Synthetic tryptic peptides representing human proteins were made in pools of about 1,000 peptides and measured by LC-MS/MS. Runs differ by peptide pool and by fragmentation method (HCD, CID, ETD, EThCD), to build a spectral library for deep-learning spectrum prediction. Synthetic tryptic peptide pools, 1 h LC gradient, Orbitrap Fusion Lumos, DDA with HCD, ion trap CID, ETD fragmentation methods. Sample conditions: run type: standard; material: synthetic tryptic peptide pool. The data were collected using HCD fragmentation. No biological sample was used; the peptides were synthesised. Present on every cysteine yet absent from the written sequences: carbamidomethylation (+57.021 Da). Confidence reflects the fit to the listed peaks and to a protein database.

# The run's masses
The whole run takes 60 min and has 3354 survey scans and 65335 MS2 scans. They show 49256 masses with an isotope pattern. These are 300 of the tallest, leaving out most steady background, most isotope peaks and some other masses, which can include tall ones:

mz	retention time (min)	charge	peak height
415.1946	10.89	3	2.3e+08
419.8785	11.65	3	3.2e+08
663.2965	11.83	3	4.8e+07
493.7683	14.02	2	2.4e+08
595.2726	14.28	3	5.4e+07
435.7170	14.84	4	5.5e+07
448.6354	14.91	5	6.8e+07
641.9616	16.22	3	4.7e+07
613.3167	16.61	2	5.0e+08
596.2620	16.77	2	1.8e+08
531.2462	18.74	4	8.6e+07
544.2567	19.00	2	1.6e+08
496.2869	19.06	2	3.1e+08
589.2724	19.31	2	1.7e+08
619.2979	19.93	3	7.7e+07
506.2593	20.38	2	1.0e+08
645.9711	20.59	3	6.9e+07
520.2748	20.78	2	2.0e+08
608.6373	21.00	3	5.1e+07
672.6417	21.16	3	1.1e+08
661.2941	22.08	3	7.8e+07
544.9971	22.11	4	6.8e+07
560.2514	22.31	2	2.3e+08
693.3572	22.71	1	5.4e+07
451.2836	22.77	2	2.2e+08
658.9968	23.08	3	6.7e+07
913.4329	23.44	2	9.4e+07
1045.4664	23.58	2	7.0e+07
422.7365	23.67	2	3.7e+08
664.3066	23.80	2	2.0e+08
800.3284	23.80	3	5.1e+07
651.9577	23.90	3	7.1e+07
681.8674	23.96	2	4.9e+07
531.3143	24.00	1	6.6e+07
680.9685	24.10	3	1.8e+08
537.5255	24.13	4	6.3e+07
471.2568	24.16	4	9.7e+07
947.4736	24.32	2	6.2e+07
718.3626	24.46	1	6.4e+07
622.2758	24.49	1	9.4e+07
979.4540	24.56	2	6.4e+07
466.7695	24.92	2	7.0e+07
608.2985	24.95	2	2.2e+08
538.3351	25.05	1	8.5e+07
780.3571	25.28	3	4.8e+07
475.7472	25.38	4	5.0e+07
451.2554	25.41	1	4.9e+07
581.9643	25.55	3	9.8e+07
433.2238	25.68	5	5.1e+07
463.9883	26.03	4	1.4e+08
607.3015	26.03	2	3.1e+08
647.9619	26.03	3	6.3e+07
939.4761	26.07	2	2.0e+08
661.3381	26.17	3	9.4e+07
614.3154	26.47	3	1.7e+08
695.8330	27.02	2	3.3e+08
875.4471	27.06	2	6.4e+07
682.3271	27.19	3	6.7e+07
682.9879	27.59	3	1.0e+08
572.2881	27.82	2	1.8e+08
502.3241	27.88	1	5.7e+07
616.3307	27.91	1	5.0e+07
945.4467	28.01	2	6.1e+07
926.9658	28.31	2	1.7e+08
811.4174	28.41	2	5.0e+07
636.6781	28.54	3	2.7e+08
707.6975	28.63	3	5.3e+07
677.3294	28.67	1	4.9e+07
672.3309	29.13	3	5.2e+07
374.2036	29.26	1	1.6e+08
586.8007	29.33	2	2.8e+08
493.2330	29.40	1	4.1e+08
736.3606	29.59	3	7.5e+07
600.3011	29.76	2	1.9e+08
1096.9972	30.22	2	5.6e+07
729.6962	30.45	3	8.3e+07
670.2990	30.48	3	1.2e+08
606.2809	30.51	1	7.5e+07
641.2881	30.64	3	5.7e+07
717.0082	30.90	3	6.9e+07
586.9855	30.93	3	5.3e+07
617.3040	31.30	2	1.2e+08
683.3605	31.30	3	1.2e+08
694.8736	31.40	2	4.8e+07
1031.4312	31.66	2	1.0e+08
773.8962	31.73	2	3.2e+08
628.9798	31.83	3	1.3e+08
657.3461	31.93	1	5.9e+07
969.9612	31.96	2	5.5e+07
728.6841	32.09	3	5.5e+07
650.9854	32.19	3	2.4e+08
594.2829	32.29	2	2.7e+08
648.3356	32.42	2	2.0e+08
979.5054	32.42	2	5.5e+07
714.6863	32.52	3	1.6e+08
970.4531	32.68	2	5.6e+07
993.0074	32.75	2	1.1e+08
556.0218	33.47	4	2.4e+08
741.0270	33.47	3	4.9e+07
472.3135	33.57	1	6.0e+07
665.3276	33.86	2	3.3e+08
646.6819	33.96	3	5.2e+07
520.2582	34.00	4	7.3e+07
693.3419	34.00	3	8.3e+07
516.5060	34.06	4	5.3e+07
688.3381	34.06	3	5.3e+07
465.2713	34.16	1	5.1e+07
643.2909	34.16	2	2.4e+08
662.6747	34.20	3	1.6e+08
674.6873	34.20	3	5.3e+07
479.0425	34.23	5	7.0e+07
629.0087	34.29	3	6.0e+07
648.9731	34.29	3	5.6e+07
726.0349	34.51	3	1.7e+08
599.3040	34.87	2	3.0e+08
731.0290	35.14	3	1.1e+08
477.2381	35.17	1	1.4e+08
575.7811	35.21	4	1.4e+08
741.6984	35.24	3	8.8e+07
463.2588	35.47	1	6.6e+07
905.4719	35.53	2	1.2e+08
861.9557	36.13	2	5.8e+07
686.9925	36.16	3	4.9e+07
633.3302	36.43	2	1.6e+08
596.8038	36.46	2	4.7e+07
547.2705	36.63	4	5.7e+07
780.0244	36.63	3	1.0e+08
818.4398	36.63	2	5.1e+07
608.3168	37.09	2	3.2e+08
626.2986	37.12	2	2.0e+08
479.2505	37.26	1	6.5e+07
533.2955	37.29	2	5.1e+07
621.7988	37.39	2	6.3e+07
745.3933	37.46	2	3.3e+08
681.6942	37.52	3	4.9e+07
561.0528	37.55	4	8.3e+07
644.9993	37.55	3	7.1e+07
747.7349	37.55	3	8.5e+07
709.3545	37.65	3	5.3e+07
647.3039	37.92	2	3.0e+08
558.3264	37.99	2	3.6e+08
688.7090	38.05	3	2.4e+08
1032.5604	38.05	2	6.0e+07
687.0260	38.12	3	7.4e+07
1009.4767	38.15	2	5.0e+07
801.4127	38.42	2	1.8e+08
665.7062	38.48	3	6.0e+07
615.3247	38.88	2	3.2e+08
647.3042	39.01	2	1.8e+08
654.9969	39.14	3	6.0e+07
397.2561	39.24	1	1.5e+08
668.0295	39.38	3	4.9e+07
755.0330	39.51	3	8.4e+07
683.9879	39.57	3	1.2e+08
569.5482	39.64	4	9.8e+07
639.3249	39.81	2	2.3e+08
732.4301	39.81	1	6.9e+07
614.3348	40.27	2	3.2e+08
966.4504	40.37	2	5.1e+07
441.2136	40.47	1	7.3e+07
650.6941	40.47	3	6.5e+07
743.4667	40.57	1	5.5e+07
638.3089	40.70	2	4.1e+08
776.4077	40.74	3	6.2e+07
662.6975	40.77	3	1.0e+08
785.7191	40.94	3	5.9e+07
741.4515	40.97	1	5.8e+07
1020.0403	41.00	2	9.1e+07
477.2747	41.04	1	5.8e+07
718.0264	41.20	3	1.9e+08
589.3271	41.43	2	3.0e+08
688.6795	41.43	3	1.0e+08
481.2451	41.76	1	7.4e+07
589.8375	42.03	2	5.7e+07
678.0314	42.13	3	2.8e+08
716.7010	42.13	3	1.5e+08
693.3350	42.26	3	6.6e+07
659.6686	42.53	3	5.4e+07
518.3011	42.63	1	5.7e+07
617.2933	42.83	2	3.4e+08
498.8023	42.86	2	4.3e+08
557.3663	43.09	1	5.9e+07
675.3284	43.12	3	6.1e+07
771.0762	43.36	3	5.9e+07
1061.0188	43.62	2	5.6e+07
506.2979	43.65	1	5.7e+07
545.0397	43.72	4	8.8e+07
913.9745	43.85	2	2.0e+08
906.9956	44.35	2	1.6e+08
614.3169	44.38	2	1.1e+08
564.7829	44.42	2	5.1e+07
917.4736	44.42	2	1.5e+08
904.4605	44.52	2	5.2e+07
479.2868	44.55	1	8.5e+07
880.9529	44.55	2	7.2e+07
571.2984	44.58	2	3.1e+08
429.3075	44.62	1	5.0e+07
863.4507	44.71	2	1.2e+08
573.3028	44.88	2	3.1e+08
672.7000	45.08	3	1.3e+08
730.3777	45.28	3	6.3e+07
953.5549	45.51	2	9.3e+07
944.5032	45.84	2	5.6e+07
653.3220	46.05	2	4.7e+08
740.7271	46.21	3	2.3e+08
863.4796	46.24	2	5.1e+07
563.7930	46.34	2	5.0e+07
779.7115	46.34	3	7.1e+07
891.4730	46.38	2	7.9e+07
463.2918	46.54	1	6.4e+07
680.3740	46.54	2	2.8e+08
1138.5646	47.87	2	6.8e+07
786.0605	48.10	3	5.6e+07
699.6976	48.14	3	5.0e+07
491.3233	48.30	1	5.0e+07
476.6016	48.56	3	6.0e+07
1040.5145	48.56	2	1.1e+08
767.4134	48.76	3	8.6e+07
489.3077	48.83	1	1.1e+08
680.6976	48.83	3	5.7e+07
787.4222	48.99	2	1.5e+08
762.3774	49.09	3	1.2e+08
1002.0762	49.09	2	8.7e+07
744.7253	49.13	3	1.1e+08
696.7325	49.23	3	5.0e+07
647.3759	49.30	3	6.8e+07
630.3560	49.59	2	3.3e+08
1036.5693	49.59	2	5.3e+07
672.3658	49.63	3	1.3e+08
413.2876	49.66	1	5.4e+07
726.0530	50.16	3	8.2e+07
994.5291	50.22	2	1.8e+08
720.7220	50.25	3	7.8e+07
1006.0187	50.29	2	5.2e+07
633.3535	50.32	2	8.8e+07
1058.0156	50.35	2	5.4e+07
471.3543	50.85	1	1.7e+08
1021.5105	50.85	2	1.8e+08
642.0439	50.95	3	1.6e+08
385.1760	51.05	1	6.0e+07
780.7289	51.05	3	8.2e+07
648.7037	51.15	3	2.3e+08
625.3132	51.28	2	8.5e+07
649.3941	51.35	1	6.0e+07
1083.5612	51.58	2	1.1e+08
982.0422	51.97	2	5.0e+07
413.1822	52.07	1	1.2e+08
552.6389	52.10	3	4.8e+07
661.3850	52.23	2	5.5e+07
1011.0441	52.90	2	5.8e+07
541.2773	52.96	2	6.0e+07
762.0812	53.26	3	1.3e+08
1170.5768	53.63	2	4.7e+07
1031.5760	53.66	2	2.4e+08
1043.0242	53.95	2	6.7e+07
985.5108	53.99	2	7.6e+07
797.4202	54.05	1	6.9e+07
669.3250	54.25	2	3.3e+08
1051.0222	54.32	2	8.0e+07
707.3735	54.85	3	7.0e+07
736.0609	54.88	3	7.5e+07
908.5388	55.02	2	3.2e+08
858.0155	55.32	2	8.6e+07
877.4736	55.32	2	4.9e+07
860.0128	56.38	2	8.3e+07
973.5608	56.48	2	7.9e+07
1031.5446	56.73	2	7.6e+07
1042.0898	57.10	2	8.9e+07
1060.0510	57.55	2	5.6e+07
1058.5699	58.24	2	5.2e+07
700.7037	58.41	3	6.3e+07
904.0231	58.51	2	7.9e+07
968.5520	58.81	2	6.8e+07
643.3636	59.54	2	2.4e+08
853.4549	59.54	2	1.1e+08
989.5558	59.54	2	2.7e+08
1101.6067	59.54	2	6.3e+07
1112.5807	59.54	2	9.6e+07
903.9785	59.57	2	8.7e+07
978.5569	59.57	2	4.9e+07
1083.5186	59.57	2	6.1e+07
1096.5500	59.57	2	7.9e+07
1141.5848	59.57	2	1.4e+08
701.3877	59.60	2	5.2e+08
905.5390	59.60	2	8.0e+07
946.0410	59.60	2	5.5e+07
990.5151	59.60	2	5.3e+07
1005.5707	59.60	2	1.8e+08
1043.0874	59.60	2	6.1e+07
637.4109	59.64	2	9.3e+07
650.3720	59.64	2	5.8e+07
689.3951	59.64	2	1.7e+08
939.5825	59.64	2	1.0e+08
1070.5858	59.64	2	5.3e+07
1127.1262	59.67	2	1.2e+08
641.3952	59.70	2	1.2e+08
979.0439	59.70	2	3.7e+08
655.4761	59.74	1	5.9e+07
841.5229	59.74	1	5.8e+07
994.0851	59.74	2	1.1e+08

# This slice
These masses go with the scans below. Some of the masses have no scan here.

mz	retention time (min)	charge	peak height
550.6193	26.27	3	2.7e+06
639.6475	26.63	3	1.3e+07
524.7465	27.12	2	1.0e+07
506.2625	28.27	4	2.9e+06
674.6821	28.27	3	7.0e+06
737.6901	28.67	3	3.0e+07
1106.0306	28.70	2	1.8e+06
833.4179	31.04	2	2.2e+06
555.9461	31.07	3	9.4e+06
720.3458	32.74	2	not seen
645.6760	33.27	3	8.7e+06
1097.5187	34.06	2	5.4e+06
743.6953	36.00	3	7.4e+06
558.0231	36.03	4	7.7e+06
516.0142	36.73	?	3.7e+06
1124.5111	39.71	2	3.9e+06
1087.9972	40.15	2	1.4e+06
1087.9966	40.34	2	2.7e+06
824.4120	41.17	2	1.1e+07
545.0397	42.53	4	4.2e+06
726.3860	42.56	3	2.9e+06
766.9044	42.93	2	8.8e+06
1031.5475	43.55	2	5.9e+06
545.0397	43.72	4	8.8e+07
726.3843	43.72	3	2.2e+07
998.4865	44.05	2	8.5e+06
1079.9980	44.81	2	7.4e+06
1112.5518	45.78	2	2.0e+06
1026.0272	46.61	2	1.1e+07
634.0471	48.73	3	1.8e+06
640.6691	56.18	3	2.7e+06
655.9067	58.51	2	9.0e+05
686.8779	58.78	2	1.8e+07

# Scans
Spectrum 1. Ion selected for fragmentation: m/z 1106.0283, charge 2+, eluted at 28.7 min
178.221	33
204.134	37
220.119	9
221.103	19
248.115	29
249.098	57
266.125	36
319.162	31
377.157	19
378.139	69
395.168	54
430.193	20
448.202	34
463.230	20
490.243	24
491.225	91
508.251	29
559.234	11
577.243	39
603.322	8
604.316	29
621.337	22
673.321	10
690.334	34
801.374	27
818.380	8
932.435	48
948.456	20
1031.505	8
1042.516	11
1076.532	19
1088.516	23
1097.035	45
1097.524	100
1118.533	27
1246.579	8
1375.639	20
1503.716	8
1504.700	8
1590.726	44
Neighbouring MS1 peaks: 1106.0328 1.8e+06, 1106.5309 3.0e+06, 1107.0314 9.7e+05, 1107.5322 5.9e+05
Explained peaks: 204.134 [y2 +GK], 319.162 [y3 +D], 448.202 [y4 +E], 577.243 [y5 +E], 690.334 [y6 +L], 818.380 [y7 +Q], 932.435 [y8 +N], 1031.505 [y9 +V], 1118.533 [y10 +S], 1246.579 [y11 +Q], 1375.639 [y12 +E], 1503.716 [y13 +Q], 1590.726 [y14 +S], 266.125 [b2 +QH], 395.168 [b3 +E], 508.251 [b4 +L], 621.337 [b5 +L], 430.193 [y4-H2O], 559.234 [y5-H2O], 801.374 [y7-NH3], 248.115 [b2-H2O], 249.098 [b2-NH3], 377.157 [b3-H2O], 378.139 [b3-NH3], 490.243 [b4-H2O], 491.225 [b4-NH3], 603.322 [b5-H2O], 604.316 [b5-NH3], 948.456 [b8-NH3], 1504.700 [b13-NH3], 1097.035 [p-H2O²⁺], 1097.524 [p-NH3²⁺]
First choice: QHELLSQEQSVNQLEEDGK, very high, 99%

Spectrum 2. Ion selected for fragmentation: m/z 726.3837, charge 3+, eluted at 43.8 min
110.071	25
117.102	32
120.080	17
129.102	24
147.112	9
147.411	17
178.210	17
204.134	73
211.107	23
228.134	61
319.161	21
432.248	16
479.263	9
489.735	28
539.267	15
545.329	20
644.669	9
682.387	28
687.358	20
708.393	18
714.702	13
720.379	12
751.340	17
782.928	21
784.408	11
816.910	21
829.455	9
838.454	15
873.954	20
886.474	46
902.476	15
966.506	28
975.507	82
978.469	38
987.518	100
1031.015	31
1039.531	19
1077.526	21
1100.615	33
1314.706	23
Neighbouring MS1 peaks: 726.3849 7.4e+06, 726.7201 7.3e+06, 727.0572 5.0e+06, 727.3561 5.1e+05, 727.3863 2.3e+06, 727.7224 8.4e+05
Explained peaks: 147.112 [y1 +K], 204.134 [y2 +G], 319.161 [y3 +D], 432.248 [y4 +L], 545.329 [y5 +L], 682.387 [y6 +H], 829.455 [y7 +F], 886.474 [y8 +G], 987.518 [y9 +T], 1100.615 [y10 +L], 1314.706 [y12 +DV], 782.928 [y14²⁺ +HL], 975.507 [y17²⁺ +EQQ], 1039.531 [y18²⁺ +Q], 228.134 [b2 +VQ], 978.469 [b8], 489.735 [b8²⁺], 1077.526 [b9 +V], 539.267 [b9²⁺], 816.910 [b14²⁺], 129.102 [y1-H2O], 838.454 [y15-NH3²⁺], 902.476 [y16-NH3²⁺], 966.506 [y17-H2O²⁺], 1031.015 [y18-NH3²⁺], 211.107 [b2-NH3], 720.379 [p-H2O³⁺], 479.263 [int HLLD], 110.071 [immonium H], 120.080 [immonium F]
First choice: VQEQQHLDVLTGFHLLDGK, very high, 99%

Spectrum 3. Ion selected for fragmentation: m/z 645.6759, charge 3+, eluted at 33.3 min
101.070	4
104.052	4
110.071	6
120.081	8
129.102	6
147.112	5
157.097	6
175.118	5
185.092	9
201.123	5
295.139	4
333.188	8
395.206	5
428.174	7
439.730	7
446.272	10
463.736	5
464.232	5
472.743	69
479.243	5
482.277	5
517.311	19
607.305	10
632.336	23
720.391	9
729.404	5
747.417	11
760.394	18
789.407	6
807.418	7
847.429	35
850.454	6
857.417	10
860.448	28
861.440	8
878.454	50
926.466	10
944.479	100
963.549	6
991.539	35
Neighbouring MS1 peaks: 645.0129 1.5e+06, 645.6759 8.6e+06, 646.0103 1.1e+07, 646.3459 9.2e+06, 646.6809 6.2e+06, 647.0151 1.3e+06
Explained peaks: 175.118 [y1 +R], 333.188 [y3 +SA], 446.272 [y4 +I], 517.311 [y5 +A], 632.336 [y6 +D], 760.394 [y7 +Q], 847.429 [y8 +S], 944.479 [y9 +P], 472.743 [y9²⁺], 479.243 [b4], 607.305 [b5 +Q], 720.391 [b6 +I], 807.418 [b7 +S], 878.454 [b8 +A], 439.730 [b8²⁺], 991.539 [b9 +I], 926.466 [y9-H2O], 463.736 [y9-H2O²⁺], 464.232 [y9-NH3²⁺], 789.407 [b7-H2O], 395.206 [b7-H2O²⁺], 860.448 [b8-H2O], 850.454 [a8], 963.549 [a9], 157.097 [int PS-CO], 185.092 [int PS], 201.123 [int IS], 428.174 [int PSQD], 101.070 [immonium Q], 104.052 [immonium M], 110.071 [immonium H], 861.440 [b8-H2O+i]
First choice: MPLHQISAIPSQDAISAR, very high, 99%

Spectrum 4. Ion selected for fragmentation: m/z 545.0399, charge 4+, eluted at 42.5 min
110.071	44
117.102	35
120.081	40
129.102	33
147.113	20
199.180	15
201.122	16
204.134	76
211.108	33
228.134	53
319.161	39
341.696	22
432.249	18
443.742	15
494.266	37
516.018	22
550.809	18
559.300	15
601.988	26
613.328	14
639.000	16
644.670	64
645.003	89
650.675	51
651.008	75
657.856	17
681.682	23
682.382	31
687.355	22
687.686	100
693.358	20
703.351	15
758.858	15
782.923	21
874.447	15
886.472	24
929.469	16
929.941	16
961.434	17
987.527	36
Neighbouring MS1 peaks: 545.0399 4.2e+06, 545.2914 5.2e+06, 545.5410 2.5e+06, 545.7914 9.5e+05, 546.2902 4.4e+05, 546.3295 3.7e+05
Same neutral mass as scan 2, at another charge. The peaks in common include that scan's y1, y2, y3, y4, y6, y8, y9 and y14²⁺.
Explained peaks: 147.113 [y1 +K], 204.134 [y2 +G], 319.161 [y3 +D], 432.249 [y4 +L], 682.382 [y6 +HL], 341.696 [y6²⁺], 886.472 [y8 +GF], 443.742 [y8²⁺], 987.527 [y9 +T], 494.266 [y9²⁺], 550.809 [y10²⁺ +L], 657.856 [y12²⁺ +DV], 782.923 [y14²⁺ +HL], 650.675 [y17³⁺ +EQQ], 693.358 [y18³⁺ +Q], 228.134 [b2 +VQ], 129.102 [y1-H2O], 211.108 [b2-NH3], 961.434 [b8-NH3], 110.071 [immonium H], 120.081 [immonium F], 651.008 [y17³⁺+i]
First choice: VQEQQHLDVLTGFHLLDGK, very high, 99%

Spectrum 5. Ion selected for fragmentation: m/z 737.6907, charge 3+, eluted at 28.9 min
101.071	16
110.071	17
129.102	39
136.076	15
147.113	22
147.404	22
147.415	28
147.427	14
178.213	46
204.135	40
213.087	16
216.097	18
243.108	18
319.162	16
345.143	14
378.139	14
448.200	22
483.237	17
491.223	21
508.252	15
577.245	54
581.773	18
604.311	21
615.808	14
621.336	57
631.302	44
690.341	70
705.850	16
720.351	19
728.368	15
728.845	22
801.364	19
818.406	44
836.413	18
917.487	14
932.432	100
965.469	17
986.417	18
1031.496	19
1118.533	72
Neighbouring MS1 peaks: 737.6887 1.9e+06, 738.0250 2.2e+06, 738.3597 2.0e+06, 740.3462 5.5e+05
Same neutral mass as scan 1, in a different charge state and at about the same time. Recurring here: scan 1's b5, y2, y3, y4, y5, y8, y9 and y10.
Explained peaks: 147.113 [y1 +K], 204.135 [y2 +G], 319.162 [y3 +D], 448.200 [y4 +E], 577.245 [y5 +E], 932.432 [y8 +NQL], 1031.496 [y9 +V], 1118.533 [y10 +S], 508.252 [b4], 621.336 [b5 +L], 965.469 [b8 +SQE], 483.237 [b8²⁺], 129.102 [y1-H2O], 801.364 [y7-NH3], 378.139 [b3-NH3], 491.223 [b4-NH3], 604.311 [b5-NH3], 581.773 [b10-H2O²⁺], 101.071 [a1], 216.097 [int SQ], 243.108 [int NQ], 345.143 [int SQE], 110.071 [immonium H]
First choice: QHELLSQEQSVNQLEEDGK, very high, 99%

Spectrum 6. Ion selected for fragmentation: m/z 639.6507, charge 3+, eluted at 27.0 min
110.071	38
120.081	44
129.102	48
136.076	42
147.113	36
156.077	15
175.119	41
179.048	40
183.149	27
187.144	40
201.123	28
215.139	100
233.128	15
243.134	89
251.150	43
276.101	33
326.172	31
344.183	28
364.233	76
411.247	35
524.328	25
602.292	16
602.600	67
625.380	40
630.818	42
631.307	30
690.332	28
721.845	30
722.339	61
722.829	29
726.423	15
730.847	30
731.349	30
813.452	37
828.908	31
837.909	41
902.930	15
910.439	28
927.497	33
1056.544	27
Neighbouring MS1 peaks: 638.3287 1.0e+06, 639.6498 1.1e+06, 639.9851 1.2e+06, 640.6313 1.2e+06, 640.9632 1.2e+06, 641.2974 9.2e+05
Explained peaks: 175.119 [y1 +R], 411.247 [y3 +HV], 524.328 [y4 +L], 625.380 [y5 +T], 726.423 [y6 +T], 813.452 [y7 +S], 927.497 [y8 +N], 1056.544 [y9 +E], 602.292 [y10²⁺ +M(ox)], 730.847 [y12²⁺ +QE], 837.909 [y14²⁺ +TI], 243.134 [b2 +IE], 344.183 [b3 +T], 721.845 [y12-H2O²⁺], 722.339 [y12-NH3²⁺], 828.908 [y14-H2O²⁺], 326.172 [b3-H2O], 215.139 [a2], 251.150 [int LH], 110.071 [immonium H], 722.829 [y12-NH3²⁺+i], 731.349 [y12²⁺+i]
First choice: IETIQEM(ox)ENSTTLHVR, very high, 99%

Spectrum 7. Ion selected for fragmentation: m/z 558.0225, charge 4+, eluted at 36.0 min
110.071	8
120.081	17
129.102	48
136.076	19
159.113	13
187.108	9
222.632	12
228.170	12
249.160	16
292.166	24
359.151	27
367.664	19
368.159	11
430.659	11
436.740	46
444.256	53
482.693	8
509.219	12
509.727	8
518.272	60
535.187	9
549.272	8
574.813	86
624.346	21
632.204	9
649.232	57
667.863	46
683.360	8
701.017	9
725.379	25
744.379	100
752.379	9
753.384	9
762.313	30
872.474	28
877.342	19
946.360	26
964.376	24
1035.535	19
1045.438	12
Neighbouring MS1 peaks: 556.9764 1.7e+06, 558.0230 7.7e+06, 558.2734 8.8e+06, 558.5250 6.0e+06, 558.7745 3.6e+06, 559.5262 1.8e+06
Explained peaks: 444.256 [y4], 222.632 [y4²⁺], 744.379 [y6 +WN], 872.474 [y7 +K], 436.740 [y7²⁺], 1035.535 [y8 +Y], 518.272 [y8²⁺], 574.813 [y9²⁺ +I], 624.346 [y10²⁺ +V], 667.863 [y11²⁺ +S], 725.379 [y12²⁺ +D], 535.187 [b5-H2O], 649.232 [b6-H2O], 762.313 [b7-H2O], 877.342 [b8-H2O], 964.376 [b9-H2O], 482.693 [b9-H2O²⁺], 159.113 [int SV-CO], 187.108 [int SV], 292.166 [int YK], 110.071 [immonium H], 136.076 [immonium Y]
First choice: EGDNHNIDSVIYKWNPATR, high, 90%

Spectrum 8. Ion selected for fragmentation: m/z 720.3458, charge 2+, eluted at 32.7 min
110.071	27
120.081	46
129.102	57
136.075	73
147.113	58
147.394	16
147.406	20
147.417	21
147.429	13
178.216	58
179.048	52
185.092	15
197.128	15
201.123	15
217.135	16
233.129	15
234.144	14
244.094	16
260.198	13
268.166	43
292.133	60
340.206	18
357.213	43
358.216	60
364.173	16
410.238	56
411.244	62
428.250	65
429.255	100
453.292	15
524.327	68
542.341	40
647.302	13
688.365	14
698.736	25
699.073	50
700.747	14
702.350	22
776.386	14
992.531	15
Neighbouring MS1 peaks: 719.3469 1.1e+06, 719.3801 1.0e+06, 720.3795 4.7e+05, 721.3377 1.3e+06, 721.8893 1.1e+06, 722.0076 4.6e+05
Explained peaks: none made
First choice: no reliable match

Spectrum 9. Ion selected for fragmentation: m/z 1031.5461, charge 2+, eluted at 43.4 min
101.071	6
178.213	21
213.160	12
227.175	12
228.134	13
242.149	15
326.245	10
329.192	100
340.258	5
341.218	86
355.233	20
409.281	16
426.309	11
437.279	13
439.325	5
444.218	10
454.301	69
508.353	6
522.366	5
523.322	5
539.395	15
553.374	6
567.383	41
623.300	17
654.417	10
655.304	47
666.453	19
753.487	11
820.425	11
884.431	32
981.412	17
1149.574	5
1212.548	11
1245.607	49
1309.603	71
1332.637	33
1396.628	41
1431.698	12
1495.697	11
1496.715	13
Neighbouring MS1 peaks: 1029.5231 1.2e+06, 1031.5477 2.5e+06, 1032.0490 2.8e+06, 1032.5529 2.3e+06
Explained peaks: 329.192 [y3 +GPR], 444.218 [y4 +N(deam)], 884.431 [y8], 1212.548 [y11 +PCA], 1309.603 [y12 +P], 655.304 [y12²⁺], 1396.628 [y13 +S], 1495.697 [y14 +V], 213.160 [b2 +LV], 341.218 [b3 +Q], 454.301 [b4 +L], 567.383 [b5 +L], 666.453 [b6 +V], 753.487 [b7 +S], 820.425 [y8-CH4SO], 1245.607 [y12-CH4SO], 623.300 [y12-CH4SO²⁺], 1332.637 [y13-CH4SO], 1431.698 [y14-CH4SO], 437.279 [b4-NH3], 426.309 [a4], 539.395 [a5], 227.175 [int LL], 228.134 [int VQ], 242.149 [int QL], 326.245 [int LLV], 355.233 [int QLL], 101.071 [immonium Q], 1496.715 [y14+i]
First choice: LVQLLVSPPCAPPVM(ox)N(deam)GPR, very high, 98%

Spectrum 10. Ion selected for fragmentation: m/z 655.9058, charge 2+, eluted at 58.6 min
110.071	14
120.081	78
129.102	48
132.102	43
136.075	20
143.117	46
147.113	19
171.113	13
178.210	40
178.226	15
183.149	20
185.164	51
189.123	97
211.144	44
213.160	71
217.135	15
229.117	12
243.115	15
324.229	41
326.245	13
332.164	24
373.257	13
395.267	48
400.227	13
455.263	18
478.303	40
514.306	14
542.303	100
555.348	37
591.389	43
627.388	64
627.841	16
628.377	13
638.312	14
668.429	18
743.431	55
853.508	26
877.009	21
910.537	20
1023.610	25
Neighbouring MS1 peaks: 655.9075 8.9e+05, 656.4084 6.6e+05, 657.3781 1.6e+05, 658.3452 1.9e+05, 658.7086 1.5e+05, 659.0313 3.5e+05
Explained peaks: 132.102 [y1 +L], 189.123 [y2 +G], 213.160 [b2 +VL], 326.245 [b3 +I], 555.348 [b6 +TGA], 668.429 [b7 +L], 853.508 [b9 +GQ], 1023.610 [b11 +LG], 171.113 [y2-H2O], 185.164 [a2]
First choice: VLITGALGQLGVGL, very high, 99%

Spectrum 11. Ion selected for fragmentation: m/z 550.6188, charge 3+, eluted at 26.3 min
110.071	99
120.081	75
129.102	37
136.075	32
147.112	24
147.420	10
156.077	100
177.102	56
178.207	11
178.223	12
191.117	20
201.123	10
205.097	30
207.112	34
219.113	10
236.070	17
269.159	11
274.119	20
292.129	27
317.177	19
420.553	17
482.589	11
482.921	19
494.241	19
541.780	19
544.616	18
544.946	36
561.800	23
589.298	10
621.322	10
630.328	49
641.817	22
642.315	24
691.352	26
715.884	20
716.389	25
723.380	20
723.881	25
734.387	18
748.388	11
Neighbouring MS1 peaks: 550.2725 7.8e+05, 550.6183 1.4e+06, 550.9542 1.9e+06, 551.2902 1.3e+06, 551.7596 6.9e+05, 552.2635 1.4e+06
Explained peaks: 156.077 [y1 +H], 269.159 [y2 +I], 317.177 [y5²⁺ +HQV], 734.387 [y6 +T], 561.800 [y10²⁺], 630.328 [y11²⁺ +H], 723.380 [y13²⁺ +SV], 482.589 [y13³⁺], 205.097 [b2 +GF], 292.129 [b3 +S], 641.817 [b12²⁺], 691.352 [b13²⁺ +V], 716.389 [y6-H2O], 621.322 [y11-H2O²⁺], 274.119 [b3-H2O], 177.102 [a2], 544.616 [p-H2O³⁺], 544.946 [p-NH3³⁺], 201.123 [int SL], 110.071 [immonium H], 120.081 [immonium F], 482.921 [y13³⁺+i], 642.315 [b12²⁺+i], 723.881 [y13²⁺+i]
First choice: GFSVHSSLTTHQVIH, very high, 99%

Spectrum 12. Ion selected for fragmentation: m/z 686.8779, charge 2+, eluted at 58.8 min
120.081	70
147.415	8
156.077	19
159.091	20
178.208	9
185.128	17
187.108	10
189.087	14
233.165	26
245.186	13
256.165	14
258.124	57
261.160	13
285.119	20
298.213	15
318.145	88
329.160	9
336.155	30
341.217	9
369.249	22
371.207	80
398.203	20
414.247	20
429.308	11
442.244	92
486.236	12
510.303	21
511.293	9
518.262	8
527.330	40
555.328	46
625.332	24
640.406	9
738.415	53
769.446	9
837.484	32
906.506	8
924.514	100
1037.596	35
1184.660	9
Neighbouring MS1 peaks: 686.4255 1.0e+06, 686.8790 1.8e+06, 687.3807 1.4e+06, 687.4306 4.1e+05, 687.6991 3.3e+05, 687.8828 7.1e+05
Explained peaks: 156.077 [y1 +H], 285.119 [y2 +E], 398.203 [y3 +L], 511.293 [y4 +L], 625.332 [y5 +N], 738.415 [y6 +I], 837.484 [y7 +V], 924.514 [y8 +S], 1037.596 [y9 +L], 1184.660 [y10 +F], 189.087 [b2 +ST], 336.155 [b3 +F], 906.506 [y8-H2O], 510.303 [y9-H2O²⁺], 318.145 [b3-H2O], 518.262 [b5-H2O], 187.108 [int SV], 233.165 [int FL-CO], 261.160 [int FL], 341.217 [int INL], 120.081 [immonium F]
First choice: STFLSVINLLEH, very high, 99%

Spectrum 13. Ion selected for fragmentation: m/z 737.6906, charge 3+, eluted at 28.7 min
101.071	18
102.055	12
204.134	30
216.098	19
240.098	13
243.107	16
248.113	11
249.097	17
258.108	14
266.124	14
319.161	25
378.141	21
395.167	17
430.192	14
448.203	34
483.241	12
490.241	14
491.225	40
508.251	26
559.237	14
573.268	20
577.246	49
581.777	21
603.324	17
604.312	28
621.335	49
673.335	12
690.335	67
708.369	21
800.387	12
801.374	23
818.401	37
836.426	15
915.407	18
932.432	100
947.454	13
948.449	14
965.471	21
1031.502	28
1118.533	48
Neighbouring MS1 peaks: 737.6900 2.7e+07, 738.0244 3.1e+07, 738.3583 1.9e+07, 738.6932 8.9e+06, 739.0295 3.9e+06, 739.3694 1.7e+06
Same precursor as scan 5 and at about the same time. The peaks in common include scan 5's b8²⁺, y2, y3, y4, y5, y8, y9 and y10.
Explained peaks: 204.134 [y2 +GK], 319.161 [y3 +D], 448.203 [y4 +E], 577.246 [y5 +E], 690.335 [y6 +L], 932.432 [y8 +NQ], 1031.502 [y9 +V], 1118.533 [y10 +S], 266.124 [b2 +QH], 395.167 [b3 +E], 508.251 [b4 +L], 621.335 [b5 +L], 708.369 [b6 +S], 836.426 [b7 +Q], 965.471 [b8 +E], 483.241 [b8²⁺], 430.192 [y4-H2O], 559.237 [y5-H2O], 915.407 [y8-NH3], 248.113 [b2-H2O], 249.097 [b2-NH3], 378.141 [b3-NH3], 490.241 [b4-H2O], 491.225 [b4-NH3], 603.324 [b5-H2O], 604.312 [b5-NH3], 947.454 [b8-H2O], 948.449 [b8-NH3], 581.777 [b10-H2O²⁺], 101.071 [a1], 216.098 [int SQ], 240.098 [int QE-H2O], 243.107 [int NQ], 258.108 [int QE], 102.055 [immonium E]
First choice: QHELLSQEQSVNQLEEDGK, very high, 99%

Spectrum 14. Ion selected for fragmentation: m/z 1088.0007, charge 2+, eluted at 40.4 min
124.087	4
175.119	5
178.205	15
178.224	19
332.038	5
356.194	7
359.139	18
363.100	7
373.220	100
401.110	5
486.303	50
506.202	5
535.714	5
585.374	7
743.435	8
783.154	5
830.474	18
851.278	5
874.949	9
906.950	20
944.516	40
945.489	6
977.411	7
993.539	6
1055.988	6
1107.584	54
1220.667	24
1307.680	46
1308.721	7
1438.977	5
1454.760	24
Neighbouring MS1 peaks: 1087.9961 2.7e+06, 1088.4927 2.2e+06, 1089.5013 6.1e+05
Explained peaks: 175.119 [y1 +R], 373.220 [y3 +PT], 486.303 [y4 +L], 585.374 [y5 +V], 743.435 [y7 +GT], 830.474 [y8 +S], 944.516 [y9 +N], 1107.584 [y10 +Y], 1220.667 [y11 +L], 1307.680 [y12 +S], 1454.760 [y13 +F], 906.950 [y16²⁺ +PNM(ox)], 363.100 [b3 +SCD], 356.194 [y3-NH3], 874.949 [y16-CH4SO²⁺], 851.278 [b7-NH3], 1055.988 [p-CH4SO²⁺], 359.139 [int PNM(ox)], 506.202 [int PNM(ox)F]
First choice: SCDPNM(ox)FSLYNSGTVLPTR, very high, 99%

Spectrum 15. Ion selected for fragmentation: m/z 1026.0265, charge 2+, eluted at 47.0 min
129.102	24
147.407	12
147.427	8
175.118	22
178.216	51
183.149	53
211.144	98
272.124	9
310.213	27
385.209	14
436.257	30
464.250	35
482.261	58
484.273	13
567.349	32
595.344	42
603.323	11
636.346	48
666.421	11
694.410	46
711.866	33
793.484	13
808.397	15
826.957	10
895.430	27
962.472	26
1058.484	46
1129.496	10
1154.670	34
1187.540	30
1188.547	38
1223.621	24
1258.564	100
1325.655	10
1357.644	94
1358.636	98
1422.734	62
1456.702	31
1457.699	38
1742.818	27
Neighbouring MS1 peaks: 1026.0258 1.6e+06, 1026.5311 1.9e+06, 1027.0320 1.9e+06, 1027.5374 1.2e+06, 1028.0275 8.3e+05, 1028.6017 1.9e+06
Explained peaks: 175.118 [y1 +R], 636.346 [y5], 808.397 [y7 +GD], 895.430 [y8 +S], 1058.484 [y9 +Y], 1187.540 [y10 +E], 1258.564 [y11 +A], 1357.644 [y12 +V], 1456.702 [y13 +V], 211.144 [b2 +PL], 310.213 [b3 +V], 482.261 [b5 +GD], 595.344 [b6 +L], 694.410 [b7 +V], 793.484 [b8 +V], 464.250 [b5-H2O], 183.149 [a2], 567.349 [a6], 666.421 [a7], 272.124 [int VGD], 385.209 [int LVGD], 1188.547 [y10+i], 1358.636 [y12+i], 1457.699 [y13+i]
First choice: PLVGDLVVAEYSGDNAIYR, very high, 99%

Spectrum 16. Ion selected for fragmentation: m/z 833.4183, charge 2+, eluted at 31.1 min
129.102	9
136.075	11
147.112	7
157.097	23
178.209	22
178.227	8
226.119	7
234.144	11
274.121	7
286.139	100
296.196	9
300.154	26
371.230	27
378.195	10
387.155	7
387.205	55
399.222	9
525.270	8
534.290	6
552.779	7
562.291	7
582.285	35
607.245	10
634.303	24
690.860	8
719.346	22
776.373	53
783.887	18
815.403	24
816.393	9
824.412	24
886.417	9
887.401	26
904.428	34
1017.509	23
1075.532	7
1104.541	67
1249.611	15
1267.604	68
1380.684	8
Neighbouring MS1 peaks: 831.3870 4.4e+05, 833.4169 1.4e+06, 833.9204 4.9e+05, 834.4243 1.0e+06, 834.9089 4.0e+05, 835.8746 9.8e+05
Explained peaks: 147.112 [y1 +K], 234.144 [y2 +S], 378.195 [y4 +GS], 525.270 [y5 +F], 582.285 [y6 +G], 719.346 [y7 +H], 776.373 [y8 +G], 904.428 [y9 +Q], 1017.509 [y10 +L], 1104.541 [y11 +S], 552.779 [y11²⁺], 1267.604 [y12 +Y], 634.303 [y12²⁺], 1380.684 [y13 +I], 690.860 [y13²⁺], 783.887 [y15²⁺ +GE], 157.097 [b2 +VG], 286.139 [b3 +E], 399.222 [b4 +I], 562.291 [b5 +Y], 886.417 [y9-H2O], 887.401 [y9-NH3], 1249.611 [y12-H2O], 129.102 [a2], 371.230 [a4], 534.290 [a5], 824.412 [p-H2O²⁺], 300.154 [int GEI], 136.075 [immonium Y]
First choice: VGEIYSLQGHGFGSSK, very high, 99%

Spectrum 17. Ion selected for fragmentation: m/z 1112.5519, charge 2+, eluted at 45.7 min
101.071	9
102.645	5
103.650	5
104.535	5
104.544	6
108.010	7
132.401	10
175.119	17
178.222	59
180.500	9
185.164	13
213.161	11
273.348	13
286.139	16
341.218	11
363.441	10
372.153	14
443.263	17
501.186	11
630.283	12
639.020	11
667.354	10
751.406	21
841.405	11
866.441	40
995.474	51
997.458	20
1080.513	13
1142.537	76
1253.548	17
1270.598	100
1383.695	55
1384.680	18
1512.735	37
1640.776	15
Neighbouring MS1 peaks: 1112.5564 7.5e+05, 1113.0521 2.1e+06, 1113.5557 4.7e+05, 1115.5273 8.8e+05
Explained peaks: 175.119 [y1 +R], 751.406 [y6], 866.441 [y7 +D], 995.474 [y8 +E], 1142.537 [y9 +F], 1270.598 [y10 +Q], 1383.695 [y11 +I], 1512.735 [y12 +E], 1640.776 [y13 +Q], 213.161 [b2 +VL], 341.218 [b3 +Q], 841.405 [b8], 1253.548 [y10-NH3], 997.458 [y17-H2O²⁺], 185.164 [a2], 372.153 [int QGGE], 101.071 [immonium Q], 1384.680 [y11+i]
First choice: VLQGGEQEIQFEDFTNTLR, very high, 99%

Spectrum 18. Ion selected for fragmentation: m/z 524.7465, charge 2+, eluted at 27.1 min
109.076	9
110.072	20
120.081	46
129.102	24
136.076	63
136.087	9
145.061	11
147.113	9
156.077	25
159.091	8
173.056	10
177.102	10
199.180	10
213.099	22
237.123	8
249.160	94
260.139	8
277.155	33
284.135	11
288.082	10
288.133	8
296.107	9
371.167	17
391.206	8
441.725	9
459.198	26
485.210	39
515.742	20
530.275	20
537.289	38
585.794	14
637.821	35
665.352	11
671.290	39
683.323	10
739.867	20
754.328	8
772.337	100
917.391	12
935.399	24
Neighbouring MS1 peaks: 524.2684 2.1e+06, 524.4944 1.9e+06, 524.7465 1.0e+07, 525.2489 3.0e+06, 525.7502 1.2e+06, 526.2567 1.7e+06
Explained peaks: 156.077 [y1 +H], 213.099 [y2 +G], 284.135 [y3 +A], 371.167 [y4 +S], 485.210 [y5 +N], 671.290 [y6 +W], 772.337 [y7 +T], 935.399 [y8 +Y], 277.155 [b2 +IY], 754.328 [y7-H2O], 917.391 [y8-H2O], 459.198 [y8-H2O²⁺], 249.160 [a2], 515.742 [p-H2O²⁺], 260.139 [int TW-CO], 288.133 [int TW], 110.072 [immonium H], 136.076 [immonium Y], 159.091 [immonium W]
First choice: IYTWNSAGH, very high, 99%

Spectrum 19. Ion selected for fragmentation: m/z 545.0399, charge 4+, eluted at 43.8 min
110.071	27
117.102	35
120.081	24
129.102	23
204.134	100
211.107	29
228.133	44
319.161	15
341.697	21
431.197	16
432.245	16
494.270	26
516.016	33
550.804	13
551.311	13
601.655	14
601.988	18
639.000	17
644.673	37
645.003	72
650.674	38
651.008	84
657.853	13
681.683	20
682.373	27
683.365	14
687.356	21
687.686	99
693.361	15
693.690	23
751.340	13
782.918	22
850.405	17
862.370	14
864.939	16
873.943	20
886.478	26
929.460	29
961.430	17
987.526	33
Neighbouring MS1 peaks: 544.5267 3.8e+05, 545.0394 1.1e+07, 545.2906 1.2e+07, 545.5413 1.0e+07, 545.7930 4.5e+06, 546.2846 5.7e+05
Same precursor as scan 4. The peaks in common include scan 4's y8, y9, y9²⁺, y10²⁺, y12²⁺, y14²⁺, y17³⁺ and y18³⁺.
Explained peaks: 204.134 [y2 +GK], 319.161 [y3 +D], 432.245 [y4 +L], 341.697 [y6²⁺ +HL], 886.478 [y8 +GF], 987.526 [y9 +T], 494.270 [y9²⁺], 550.804 [y10²⁺ +L], 657.853 [y12²⁺ +DV], 782.918 [y14²⁺ +HL], 650.674 [y17³⁺ +EQQ], 693.361 [y18³⁺ +Q], 228.133 [b2 +VQ], 129.102 [y1-H2O], 211.107 [b2-NH3], 961.430 [b8-NH3], 864.939 [b15-NH3²⁺], 110.071 [immonium H], 120.081 [immonium F], 551.311 [y10²⁺+i], 651.008 [y17³⁺+i], 693.690 [y18³⁺+i]
First choice: VQEQQHLDVLTGFHLLDGK, very high, 99%

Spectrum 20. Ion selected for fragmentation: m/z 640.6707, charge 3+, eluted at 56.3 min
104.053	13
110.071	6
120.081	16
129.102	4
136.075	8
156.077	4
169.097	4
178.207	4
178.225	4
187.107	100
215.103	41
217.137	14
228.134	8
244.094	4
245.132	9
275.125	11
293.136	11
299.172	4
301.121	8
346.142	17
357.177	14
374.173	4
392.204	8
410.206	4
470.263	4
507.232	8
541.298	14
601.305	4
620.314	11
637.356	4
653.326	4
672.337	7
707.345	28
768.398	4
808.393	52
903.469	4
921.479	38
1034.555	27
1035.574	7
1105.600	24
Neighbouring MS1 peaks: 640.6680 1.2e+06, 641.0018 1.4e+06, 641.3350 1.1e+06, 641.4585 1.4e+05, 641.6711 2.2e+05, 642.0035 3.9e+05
Explained peaks: 156.077 [y1 +H], 293.136 [y2 +H], 392.204 [y3 +V], 507.232 [y4 +D], 620.314 [y5 +L], 707.345 [y6 +S], 808.393 [y7 +T], 921.479 [y8 +L], 1034.555 [y9 +L], 1105.600 [y10 +A], 215.103 [b2 +DV], 346.142 [b3 +M], 275.125 [y2-H2O], 903.469 [y8-H2O], 187.107 [a2], 217.137 [int ML-CO], 228.134 [int NL], 244.094 [int EN], 245.132 [int ML], 299.172 [int NLA], 357.177 [int LEN], 374.173 [int MLE], 470.263 [int LENL], 104.053 [immonium M], 110.071 [immonium H], 1035.574 [y9+i]
First choice: DVMLENLALLTSLDVHH, very high, 99%

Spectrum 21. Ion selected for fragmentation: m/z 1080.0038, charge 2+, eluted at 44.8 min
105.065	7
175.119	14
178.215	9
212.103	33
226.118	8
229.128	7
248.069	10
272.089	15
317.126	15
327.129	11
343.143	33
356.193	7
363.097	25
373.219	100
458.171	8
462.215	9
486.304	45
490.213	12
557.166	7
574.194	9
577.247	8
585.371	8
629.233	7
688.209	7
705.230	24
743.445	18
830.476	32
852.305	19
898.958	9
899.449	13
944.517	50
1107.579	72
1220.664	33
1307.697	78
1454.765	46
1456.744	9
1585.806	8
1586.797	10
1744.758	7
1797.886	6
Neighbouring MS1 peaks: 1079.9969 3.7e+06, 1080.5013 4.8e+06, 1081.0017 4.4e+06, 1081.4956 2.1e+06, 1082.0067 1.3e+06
Relative to scan 14, the neutral mass is about 15.99 Da lighter. Shared peaks include that scan's y5, y7, y8, y9, y10, y11, y12 and y13. Shifted by that mass, divided by the ion's charge: scan 14's y16²⁺ to 898.958.
Explained peaks: 175.119 [y1 +R], 373.219 [y3 +PT], 486.304 [y4 +L], 585.371 [y5 +V], 743.445 [y7 +GT], 830.476 [y8 +S], 944.517 [y9 +N], 1107.579 [y10 +Y], 1220.664 [y11 +L], 1307.697 [y12 +S], 1454.765 [y13 +F], 1585.806 [y14 +M], 898.958 [y16²⁺ +PN], 248.069 [b2 +SC], 363.097 [b3 +D], 574.194 [b5 +PN], 705.230 [b6 +M], 852.305 [b7 +F], 356.193 [y3-NH3], 557.166 [b5-NH3], 688.209 [b6-NH3], 212.103 [int PN], 327.129 [int DPN], 343.143 [int PNM], 458.171 [int DPNM], 490.213 [int PNMF], 577.247 [int PNMFS], 899.449 [y16²⁺+i], 1586.797 [y14+i]
First choice: SCDPNMFSLYNSGTVLPTR, very high, 99%

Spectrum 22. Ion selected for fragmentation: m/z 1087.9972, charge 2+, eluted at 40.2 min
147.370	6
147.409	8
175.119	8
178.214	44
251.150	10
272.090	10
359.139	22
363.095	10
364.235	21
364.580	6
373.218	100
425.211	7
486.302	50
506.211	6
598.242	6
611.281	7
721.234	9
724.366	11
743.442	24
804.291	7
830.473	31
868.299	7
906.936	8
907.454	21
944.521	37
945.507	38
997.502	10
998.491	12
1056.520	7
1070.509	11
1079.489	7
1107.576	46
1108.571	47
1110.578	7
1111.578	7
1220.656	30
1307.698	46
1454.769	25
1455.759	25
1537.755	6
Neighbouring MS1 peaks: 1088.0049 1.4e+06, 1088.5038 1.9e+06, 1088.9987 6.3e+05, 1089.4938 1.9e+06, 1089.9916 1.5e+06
The same precursor as scan 14 and at about the same time. Shared peaks include scan 14's y7, y8, y9, y10, y11, y12, y13 and y16²⁺.
Explained peaks: 175.119 [y1 +R], 373.218 [y3 +PT], 486.302 [y4 +L], 743.442 [y7 +GTV], 830.473 [y8 +S], 944.521 [y9 +N], 1107.576 [y10 +Y], 1220.656 [y11 +L], 1307.698 [y12 +S], 1454.769 [y13 +F], 906.936 [y16²⁺ +PNM(ox)], 363.095 [b3 +SCD], 721.234 [b6 +PNM(ox)], 868.299 [b7 +F], 804.291 [b7-CH4SO], 1079.489 [p-NH3²⁺], 359.139 [int PNM(ox)], 506.211 [int PNM(ox)F], 1108.571 [y10+i], 1455.759 [y13+i]
First choice: SCDPNM(ox)FSLYNSGTVLPTR, very high, 99%

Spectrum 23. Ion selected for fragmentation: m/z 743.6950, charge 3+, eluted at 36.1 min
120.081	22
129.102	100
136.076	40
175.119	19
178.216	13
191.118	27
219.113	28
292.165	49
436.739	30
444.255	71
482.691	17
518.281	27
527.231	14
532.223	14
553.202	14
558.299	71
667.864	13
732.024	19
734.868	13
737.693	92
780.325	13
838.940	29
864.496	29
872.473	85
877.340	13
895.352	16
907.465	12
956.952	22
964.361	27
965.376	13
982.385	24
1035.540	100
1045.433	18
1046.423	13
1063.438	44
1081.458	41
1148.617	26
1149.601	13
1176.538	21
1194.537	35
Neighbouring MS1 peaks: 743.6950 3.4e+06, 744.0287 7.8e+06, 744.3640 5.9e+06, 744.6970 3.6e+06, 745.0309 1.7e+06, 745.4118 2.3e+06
The same neutral mass as scan 7, in a different charge state and at about the same time. Recurring here: scan 7's y4, y7, y7²⁺, y8 and y11²⁺.
Explained peaks: 175.119 [y1 +R], 444.255 [y4 +PAT], 558.299 [y5 +N], 872.473 [y7 +KW], 436.739 [y7²⁺], 1035.540 [y8 +Y], 1148.617 [y9 +I], 667.864 [y11²⁺ +SV], 838.940 [y14²⁺ +NID], 907.465 [y15²⁺ +H], 553.202 [b5], 780.325 [b7 +NI], 895.352 [b8 +D], 982.385 [b9 +S], 1081.458 [b10 +V], 1194.537 [b11 +I], 877.340 [b8-H2O], 482.691 [b9-H2O²⁺], 1063.438 [b10-H2O], 532.223 [b10-H2O²⁺], 737.693 [p-H2O³⁺], 292.165 [int YK], 136.076 [immonium Y]
First choice: EGDNHNIDSVIYKWNPATR, very high, 99%

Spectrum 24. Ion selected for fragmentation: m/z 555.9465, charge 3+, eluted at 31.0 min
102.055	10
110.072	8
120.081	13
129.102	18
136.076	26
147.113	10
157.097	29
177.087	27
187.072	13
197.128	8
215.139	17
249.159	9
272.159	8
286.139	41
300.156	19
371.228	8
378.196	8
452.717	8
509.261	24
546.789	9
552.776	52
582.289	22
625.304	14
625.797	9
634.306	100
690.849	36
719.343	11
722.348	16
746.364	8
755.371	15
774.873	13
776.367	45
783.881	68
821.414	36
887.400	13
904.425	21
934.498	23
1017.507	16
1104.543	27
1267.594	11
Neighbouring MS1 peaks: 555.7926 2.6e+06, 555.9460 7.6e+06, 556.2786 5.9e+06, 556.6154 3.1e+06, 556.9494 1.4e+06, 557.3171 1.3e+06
Same neutral mass as scan 16, in a different charge state and at about the same time. Recurring here: scan 16's y9, y10, y11, y11²⁺, y12, y12²⁺, y13²⁺ and y15²⁺.
Explained peaks: 147.113 [y1 +K], 378.196 [y4 +GSS], 582.289 [y6 +GF], 719.343 [y7 +H], 776.367 [y8 +G], 904.425 [y9 +Q], 452.717 [y9²⁺], 1017.507 [y10 +L], 509.261 [y10²⁺], 1104.543 [y11 +S], 552.776 [y11²⁺], 1267.594 [y12 +Y], 634.306 [y12²⁺], 690.849 [y13²⁺ +I], 755.371 [y14²⁺ +E], 783.881 [y15²⁺ +G], 157.097 [b2 +VG], 286.139 [b3 +E], 887.400 [y9-NH3], 625.304 [y12-H2O²⁺], 625.797 [y12-NH3²⁺], 746.364 [y14-H2O²⁺], 774.873 [y15-H2O²⁺], 129.102 [a2], 187.072 [int GE], 300.156 [int GEI], 102.055 [immonium E], 110.072 [immonium H], 120.081 [immonium F], 136.076 [immonium Y]
First choice: VGEIYSLQGHGFGSSK, very high, 99%

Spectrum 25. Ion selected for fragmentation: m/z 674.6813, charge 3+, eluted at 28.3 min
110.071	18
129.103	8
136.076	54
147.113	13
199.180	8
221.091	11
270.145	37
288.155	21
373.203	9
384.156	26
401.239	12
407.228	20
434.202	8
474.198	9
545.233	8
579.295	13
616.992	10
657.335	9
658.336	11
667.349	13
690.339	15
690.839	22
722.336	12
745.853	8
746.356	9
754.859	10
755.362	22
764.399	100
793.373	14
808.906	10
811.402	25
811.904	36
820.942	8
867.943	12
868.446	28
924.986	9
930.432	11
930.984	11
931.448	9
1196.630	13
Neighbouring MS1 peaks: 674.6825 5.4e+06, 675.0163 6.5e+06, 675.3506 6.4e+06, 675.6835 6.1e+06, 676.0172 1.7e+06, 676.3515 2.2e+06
Explained peaks: 147.113 [y1 +K], 407.228 [y3 +PY], 722.336 [y6 +GEE], 793.373 [y7 +A], 930.432 [y8 +H], 690.339 [y12²⁺], 754.859 [y13²⁺ +E], 811.402 [y14²⁺ +I], 867.943 [y15²⁺ +L], 288.155 [b3 +SSL], 401.239 [b4 +L], 129.103 [y1-H2O], 745.853 [y13-H2O²⁺], 270.145 [b3-H2O], 110.071 [immonium H], 136.076 [immonium Y], 690.839 [y12²⁺+i], 746.356 [y13-H2O²⁺+i], 811.904 [y14²⁺+i], 931.448 [y8+i]
First choice: SSLLIEHQALHAGEEPYK, very high, 99%

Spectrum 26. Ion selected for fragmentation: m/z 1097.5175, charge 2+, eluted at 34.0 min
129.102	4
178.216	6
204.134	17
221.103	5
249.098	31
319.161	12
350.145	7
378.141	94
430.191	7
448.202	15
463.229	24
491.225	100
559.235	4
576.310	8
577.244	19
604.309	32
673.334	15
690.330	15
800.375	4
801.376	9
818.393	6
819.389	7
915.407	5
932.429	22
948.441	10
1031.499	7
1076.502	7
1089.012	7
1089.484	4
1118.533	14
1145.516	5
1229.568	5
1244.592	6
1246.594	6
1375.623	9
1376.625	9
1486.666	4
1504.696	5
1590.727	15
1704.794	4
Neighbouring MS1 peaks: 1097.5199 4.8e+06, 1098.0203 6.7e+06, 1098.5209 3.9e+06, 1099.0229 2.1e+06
Relative to scan 1, this peptide measures about 17.02 Da lighter. Recurring here: scan 1's y6, y7, y8, y9, y10, y11, y12 and y14. Shifted by that mass: that scan's b2 to 249.098, b3 to 378.141, b4 to 491.225, b5 to 604.309.
Explained peaks: 204.134 [y2 +GK], 319.161 [y3 +D], 448.202 [y4 +E], 577.244 [y5 +E], 690.330 [y6 +L], 818.393 [y7 +Q], 932.429 [y8 +N], 1031.499 [y9 +V], 1118.533 [y10 +S], 1246.594 [y11 +Q], 1375.623 [y12 +E], 1590.727 [y14 +SQ], 249.098 [b2 +(pyro)-QH], 378.141 [b3 +E], 491.225 [b4 +L], 604.309 [b5 +L], 819.389 [b7 +SQ], 948.441 [b8 +E], 1076.502 [b9 +Q], 1504.696 [b13], 129.102 [y1-H2O], 430.191 [y4-H2O], 559.235 [y5-H2O], 800.375 [y7-H2O], 915.407 [y8-NH3], 1229.568 [y11-NH3], 673.334 [b6-H2O], 1145.516 [b10-H2O], 1244.592 [b11-H2O], 221.103 [a2], 350.145 [a3], 463.229 [a4], 576.310 [a5], 1089.012 [p-NH3²⁺], 1376.625 [y12+i]
First choice: (pyro)-QHELLSQEQSVNQLEEDGK, very high, 99%

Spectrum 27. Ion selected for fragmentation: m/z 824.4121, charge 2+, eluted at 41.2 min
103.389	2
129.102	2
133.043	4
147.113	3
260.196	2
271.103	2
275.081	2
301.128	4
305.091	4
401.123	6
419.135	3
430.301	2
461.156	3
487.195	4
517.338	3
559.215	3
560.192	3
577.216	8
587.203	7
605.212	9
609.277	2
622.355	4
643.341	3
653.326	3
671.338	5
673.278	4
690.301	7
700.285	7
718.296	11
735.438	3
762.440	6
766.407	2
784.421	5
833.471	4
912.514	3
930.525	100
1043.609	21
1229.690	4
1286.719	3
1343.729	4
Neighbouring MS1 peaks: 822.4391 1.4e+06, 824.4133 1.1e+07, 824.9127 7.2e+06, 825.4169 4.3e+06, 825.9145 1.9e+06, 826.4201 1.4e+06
Explained peaks: 147.113 [y1 +K], 260.196 [y2 +L], 430.301 [y4 +GL], 517.338 [y5 +S], 762.440 [y8 +GST], 833.471 [y9 +A], 930.525 [y10 +P], 1043.609 [y11 +L], 1229.690 [y12 +W], 1286.719 [y13 +G], 1343.729 [y14 +G], 305.091 [b3 +GSC], 419.135 [b5 +GG], 605.212 [b6 +W], 718.296 [b7 +L], 129.102 [y1-H2O], 912.514 [y10-H2O], 401.123 [b5-H2O], 587.203 [b6-H2O], 700.285 [b7-H2O], 577.216 [a6], 690.301 [a7], 275.081 [int CGG], 301.128 [int GGW], 461.156 [int CGGW], 133.043 [immonium C(cam)]
First choice: GSCGGWLPAGSTSGLLK, very high, 99%

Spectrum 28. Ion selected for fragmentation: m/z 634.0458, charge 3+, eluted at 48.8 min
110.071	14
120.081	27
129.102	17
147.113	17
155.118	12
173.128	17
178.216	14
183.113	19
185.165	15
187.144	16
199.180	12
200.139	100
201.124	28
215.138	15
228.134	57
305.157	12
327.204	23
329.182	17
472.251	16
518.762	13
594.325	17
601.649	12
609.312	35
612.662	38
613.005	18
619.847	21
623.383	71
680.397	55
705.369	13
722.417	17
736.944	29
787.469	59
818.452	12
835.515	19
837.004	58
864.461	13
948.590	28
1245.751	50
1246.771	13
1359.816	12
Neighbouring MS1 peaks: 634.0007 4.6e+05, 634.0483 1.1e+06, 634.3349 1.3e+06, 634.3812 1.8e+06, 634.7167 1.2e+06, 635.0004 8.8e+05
Explained peaks: 147.113 [y1 +K], 129.102 [y1-H2O], 200.139 [y2-H2O], 201.124 [y2-NH3]
First choice: GASPIGPTLLAGLVVYATAK via the M+1 peak, low, 40%

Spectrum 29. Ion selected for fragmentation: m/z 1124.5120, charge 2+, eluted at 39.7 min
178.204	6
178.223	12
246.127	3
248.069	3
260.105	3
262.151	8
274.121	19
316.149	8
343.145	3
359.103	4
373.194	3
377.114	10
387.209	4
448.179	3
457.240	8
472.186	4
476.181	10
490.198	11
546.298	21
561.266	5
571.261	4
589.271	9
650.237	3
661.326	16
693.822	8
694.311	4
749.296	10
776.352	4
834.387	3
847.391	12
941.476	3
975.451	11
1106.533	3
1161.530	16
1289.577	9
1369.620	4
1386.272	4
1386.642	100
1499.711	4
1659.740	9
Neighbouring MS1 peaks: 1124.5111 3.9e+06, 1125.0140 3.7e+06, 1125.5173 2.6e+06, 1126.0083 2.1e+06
Explained peaks: 262.151 [y2 +SR], 546.298 [y5 +NAV], 661.326 [y6 +D], 776.352 [y7 +D], 847.391 [y8 +A], 975.451 [y9 +Q], 1161.530 [y10 +W], 1289.577 [y12 +GA], 1386.642 [y13 +P], 693.822 [y13²⁺], 1499.711 [y14 +L], 1659.740 [y15 +C], 274.121 [b2 +LC], 490.198 [b4 +SE], 589.271 [b5 +V], 749.296 [b6 +C], 1369.620 [y13-NH3], 343.145 [b3-H2O], 472.186 [b4-H2O], 571.261 [b5-H2O], 246.127 [a2], 561.266 [a5], 248.069 [int CS], 260.105 [int VC], 316.149 [int SEV], 359.103 [int CSE-H2O], 373.194 [int VCL], 377.114 [int CSE], 476.181 [int CSEV]
First choice: LCSEVCLPGAWQADDNAVSR, very high, 99%

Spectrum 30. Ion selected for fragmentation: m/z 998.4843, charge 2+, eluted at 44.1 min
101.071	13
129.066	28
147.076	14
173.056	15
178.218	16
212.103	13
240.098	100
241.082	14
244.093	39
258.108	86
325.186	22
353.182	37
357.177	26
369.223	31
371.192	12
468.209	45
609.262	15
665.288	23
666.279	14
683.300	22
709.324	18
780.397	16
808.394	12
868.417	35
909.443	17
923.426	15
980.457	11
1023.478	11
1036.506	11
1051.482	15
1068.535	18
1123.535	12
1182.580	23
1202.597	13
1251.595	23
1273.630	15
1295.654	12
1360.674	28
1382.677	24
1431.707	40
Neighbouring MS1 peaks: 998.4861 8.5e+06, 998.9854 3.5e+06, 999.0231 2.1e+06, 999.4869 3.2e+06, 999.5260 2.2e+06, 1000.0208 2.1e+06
Explained peaks: 868.417 [y8], 1068.535 [y10 +SL], 1182.580 [y11 +N], 1295.654 [y12 +L], 1382.677 [y13 +S], 258.108 [b2 +EQ], 371.192 [b3 +L], 357.177 [y4-H2O], 240.098 [b2-H2O], 241.082 [b2-NH3], 353.182 [b3-H2O], 468.209 [b4-H2O], 683.300 [b6-H2O], 129.066 [int GA], 173.056 [int DG], 244.093 [int DQ], 101.071 [immonium Q]
First choice: EQLDQSLNSLHQEVDGAL, high, 90%

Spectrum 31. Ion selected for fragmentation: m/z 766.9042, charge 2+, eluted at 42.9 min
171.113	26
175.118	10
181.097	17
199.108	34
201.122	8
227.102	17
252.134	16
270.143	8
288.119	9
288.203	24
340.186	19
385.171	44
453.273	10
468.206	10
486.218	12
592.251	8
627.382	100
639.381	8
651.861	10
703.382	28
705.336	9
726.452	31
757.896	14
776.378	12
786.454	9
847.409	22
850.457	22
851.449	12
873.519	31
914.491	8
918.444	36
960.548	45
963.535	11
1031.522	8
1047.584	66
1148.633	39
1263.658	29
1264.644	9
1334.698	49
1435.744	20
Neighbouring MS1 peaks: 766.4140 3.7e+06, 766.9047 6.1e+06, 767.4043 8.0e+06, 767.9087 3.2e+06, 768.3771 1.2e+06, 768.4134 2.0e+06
Explained peaks: 175.118 [y1 +R], 288.203 [y2 +L], 627.382 [y5 +PLE], 726.452 [y6 +V], 873.519 [y7 +F], 960.548 [y8 +S], 1047.584 [y9 +S], 1148.633 [y10 +T], 1263.658 [y11 +D], 1334.698 [y12 +A], 1435.744 [y13 +T], 199.108 [b2 +PT], 270.143 [b3 +A], 385.171 [b4 +D], 486.218 [b5 +T], 181.097 [b2-H2O], 252.134 [b3-H2O], 468.206 [b5-H2O], 171.113 [a2], 757.896 [p-H2O²⁺], 288.119 [int TAD], 340.186 [int PLE], 453.273 [int PLEL], 1264.644 [y11+i]
First choice: PTADTSSFVPLELR, very high, 99%

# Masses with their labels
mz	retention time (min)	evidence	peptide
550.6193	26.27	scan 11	GFSVHSSLTTHQVIH
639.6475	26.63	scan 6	IETIQEM(ox)ENSTTLHVR
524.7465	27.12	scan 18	IYTWNSAGH
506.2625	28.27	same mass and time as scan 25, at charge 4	SSLLIEHQALHAGEEPYK
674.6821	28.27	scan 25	SSLLIEHQALHAGEEPYK
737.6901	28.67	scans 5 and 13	QHELLSQEQSVNQLEEDGK
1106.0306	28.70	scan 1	QHELLSQEQSVNQLEEDGK
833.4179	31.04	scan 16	VGEIYSLQGHGFGSSK
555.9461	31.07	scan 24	VGEIYSLQGHGFGSSK
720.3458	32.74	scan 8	no label
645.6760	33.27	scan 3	MPLHQISAIPSQDAISAR
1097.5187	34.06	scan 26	(pyro)-QHELLSQEQSVNQLEEDGK
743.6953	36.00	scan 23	EGDNHNIDSVIYKWNPATR
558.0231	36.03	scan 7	EGDNHNIDSVIYKWNPATR
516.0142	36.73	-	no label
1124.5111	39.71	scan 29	LCSEVCLPGAWQADDNAVSR
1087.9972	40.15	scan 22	SCDPNM(ox)FSLYNSGTVLPTR
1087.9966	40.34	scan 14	SCDPNM(ox)FSLYNSGTVLPTR
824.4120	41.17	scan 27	GSCGGWLPAGSTSGLLK
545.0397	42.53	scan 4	VQEQQHLDVLTGFHLLDGK
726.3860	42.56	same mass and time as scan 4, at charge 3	VQEQQHLDVLTGFHLLDGK
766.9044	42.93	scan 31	PTADTSSFVPLELR
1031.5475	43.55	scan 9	LVQLLVSPPCAPPVM(ox)N(deam)GPR
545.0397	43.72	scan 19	VQEQQHLDVLTGFHLLDGK
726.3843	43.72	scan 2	VQEQQHLDVLTGFHLLDGK
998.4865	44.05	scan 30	EQLDQSLNSLHQEVDGAL
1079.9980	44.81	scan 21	SCDPNMFSLYNSGTVLPTR
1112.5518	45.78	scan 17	VLQGGEQEIQFEDFTNTLR
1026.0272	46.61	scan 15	PLVGDLVVAEYSGDNAIYR
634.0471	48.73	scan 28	GASPIGPTLLAGLVVYATAK via the M+1 peak (only a guess)
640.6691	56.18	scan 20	DVMLENLALLTSLDVHH
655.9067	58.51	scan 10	VLITGALGQLGVGL
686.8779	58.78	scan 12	STFLSVINLLEH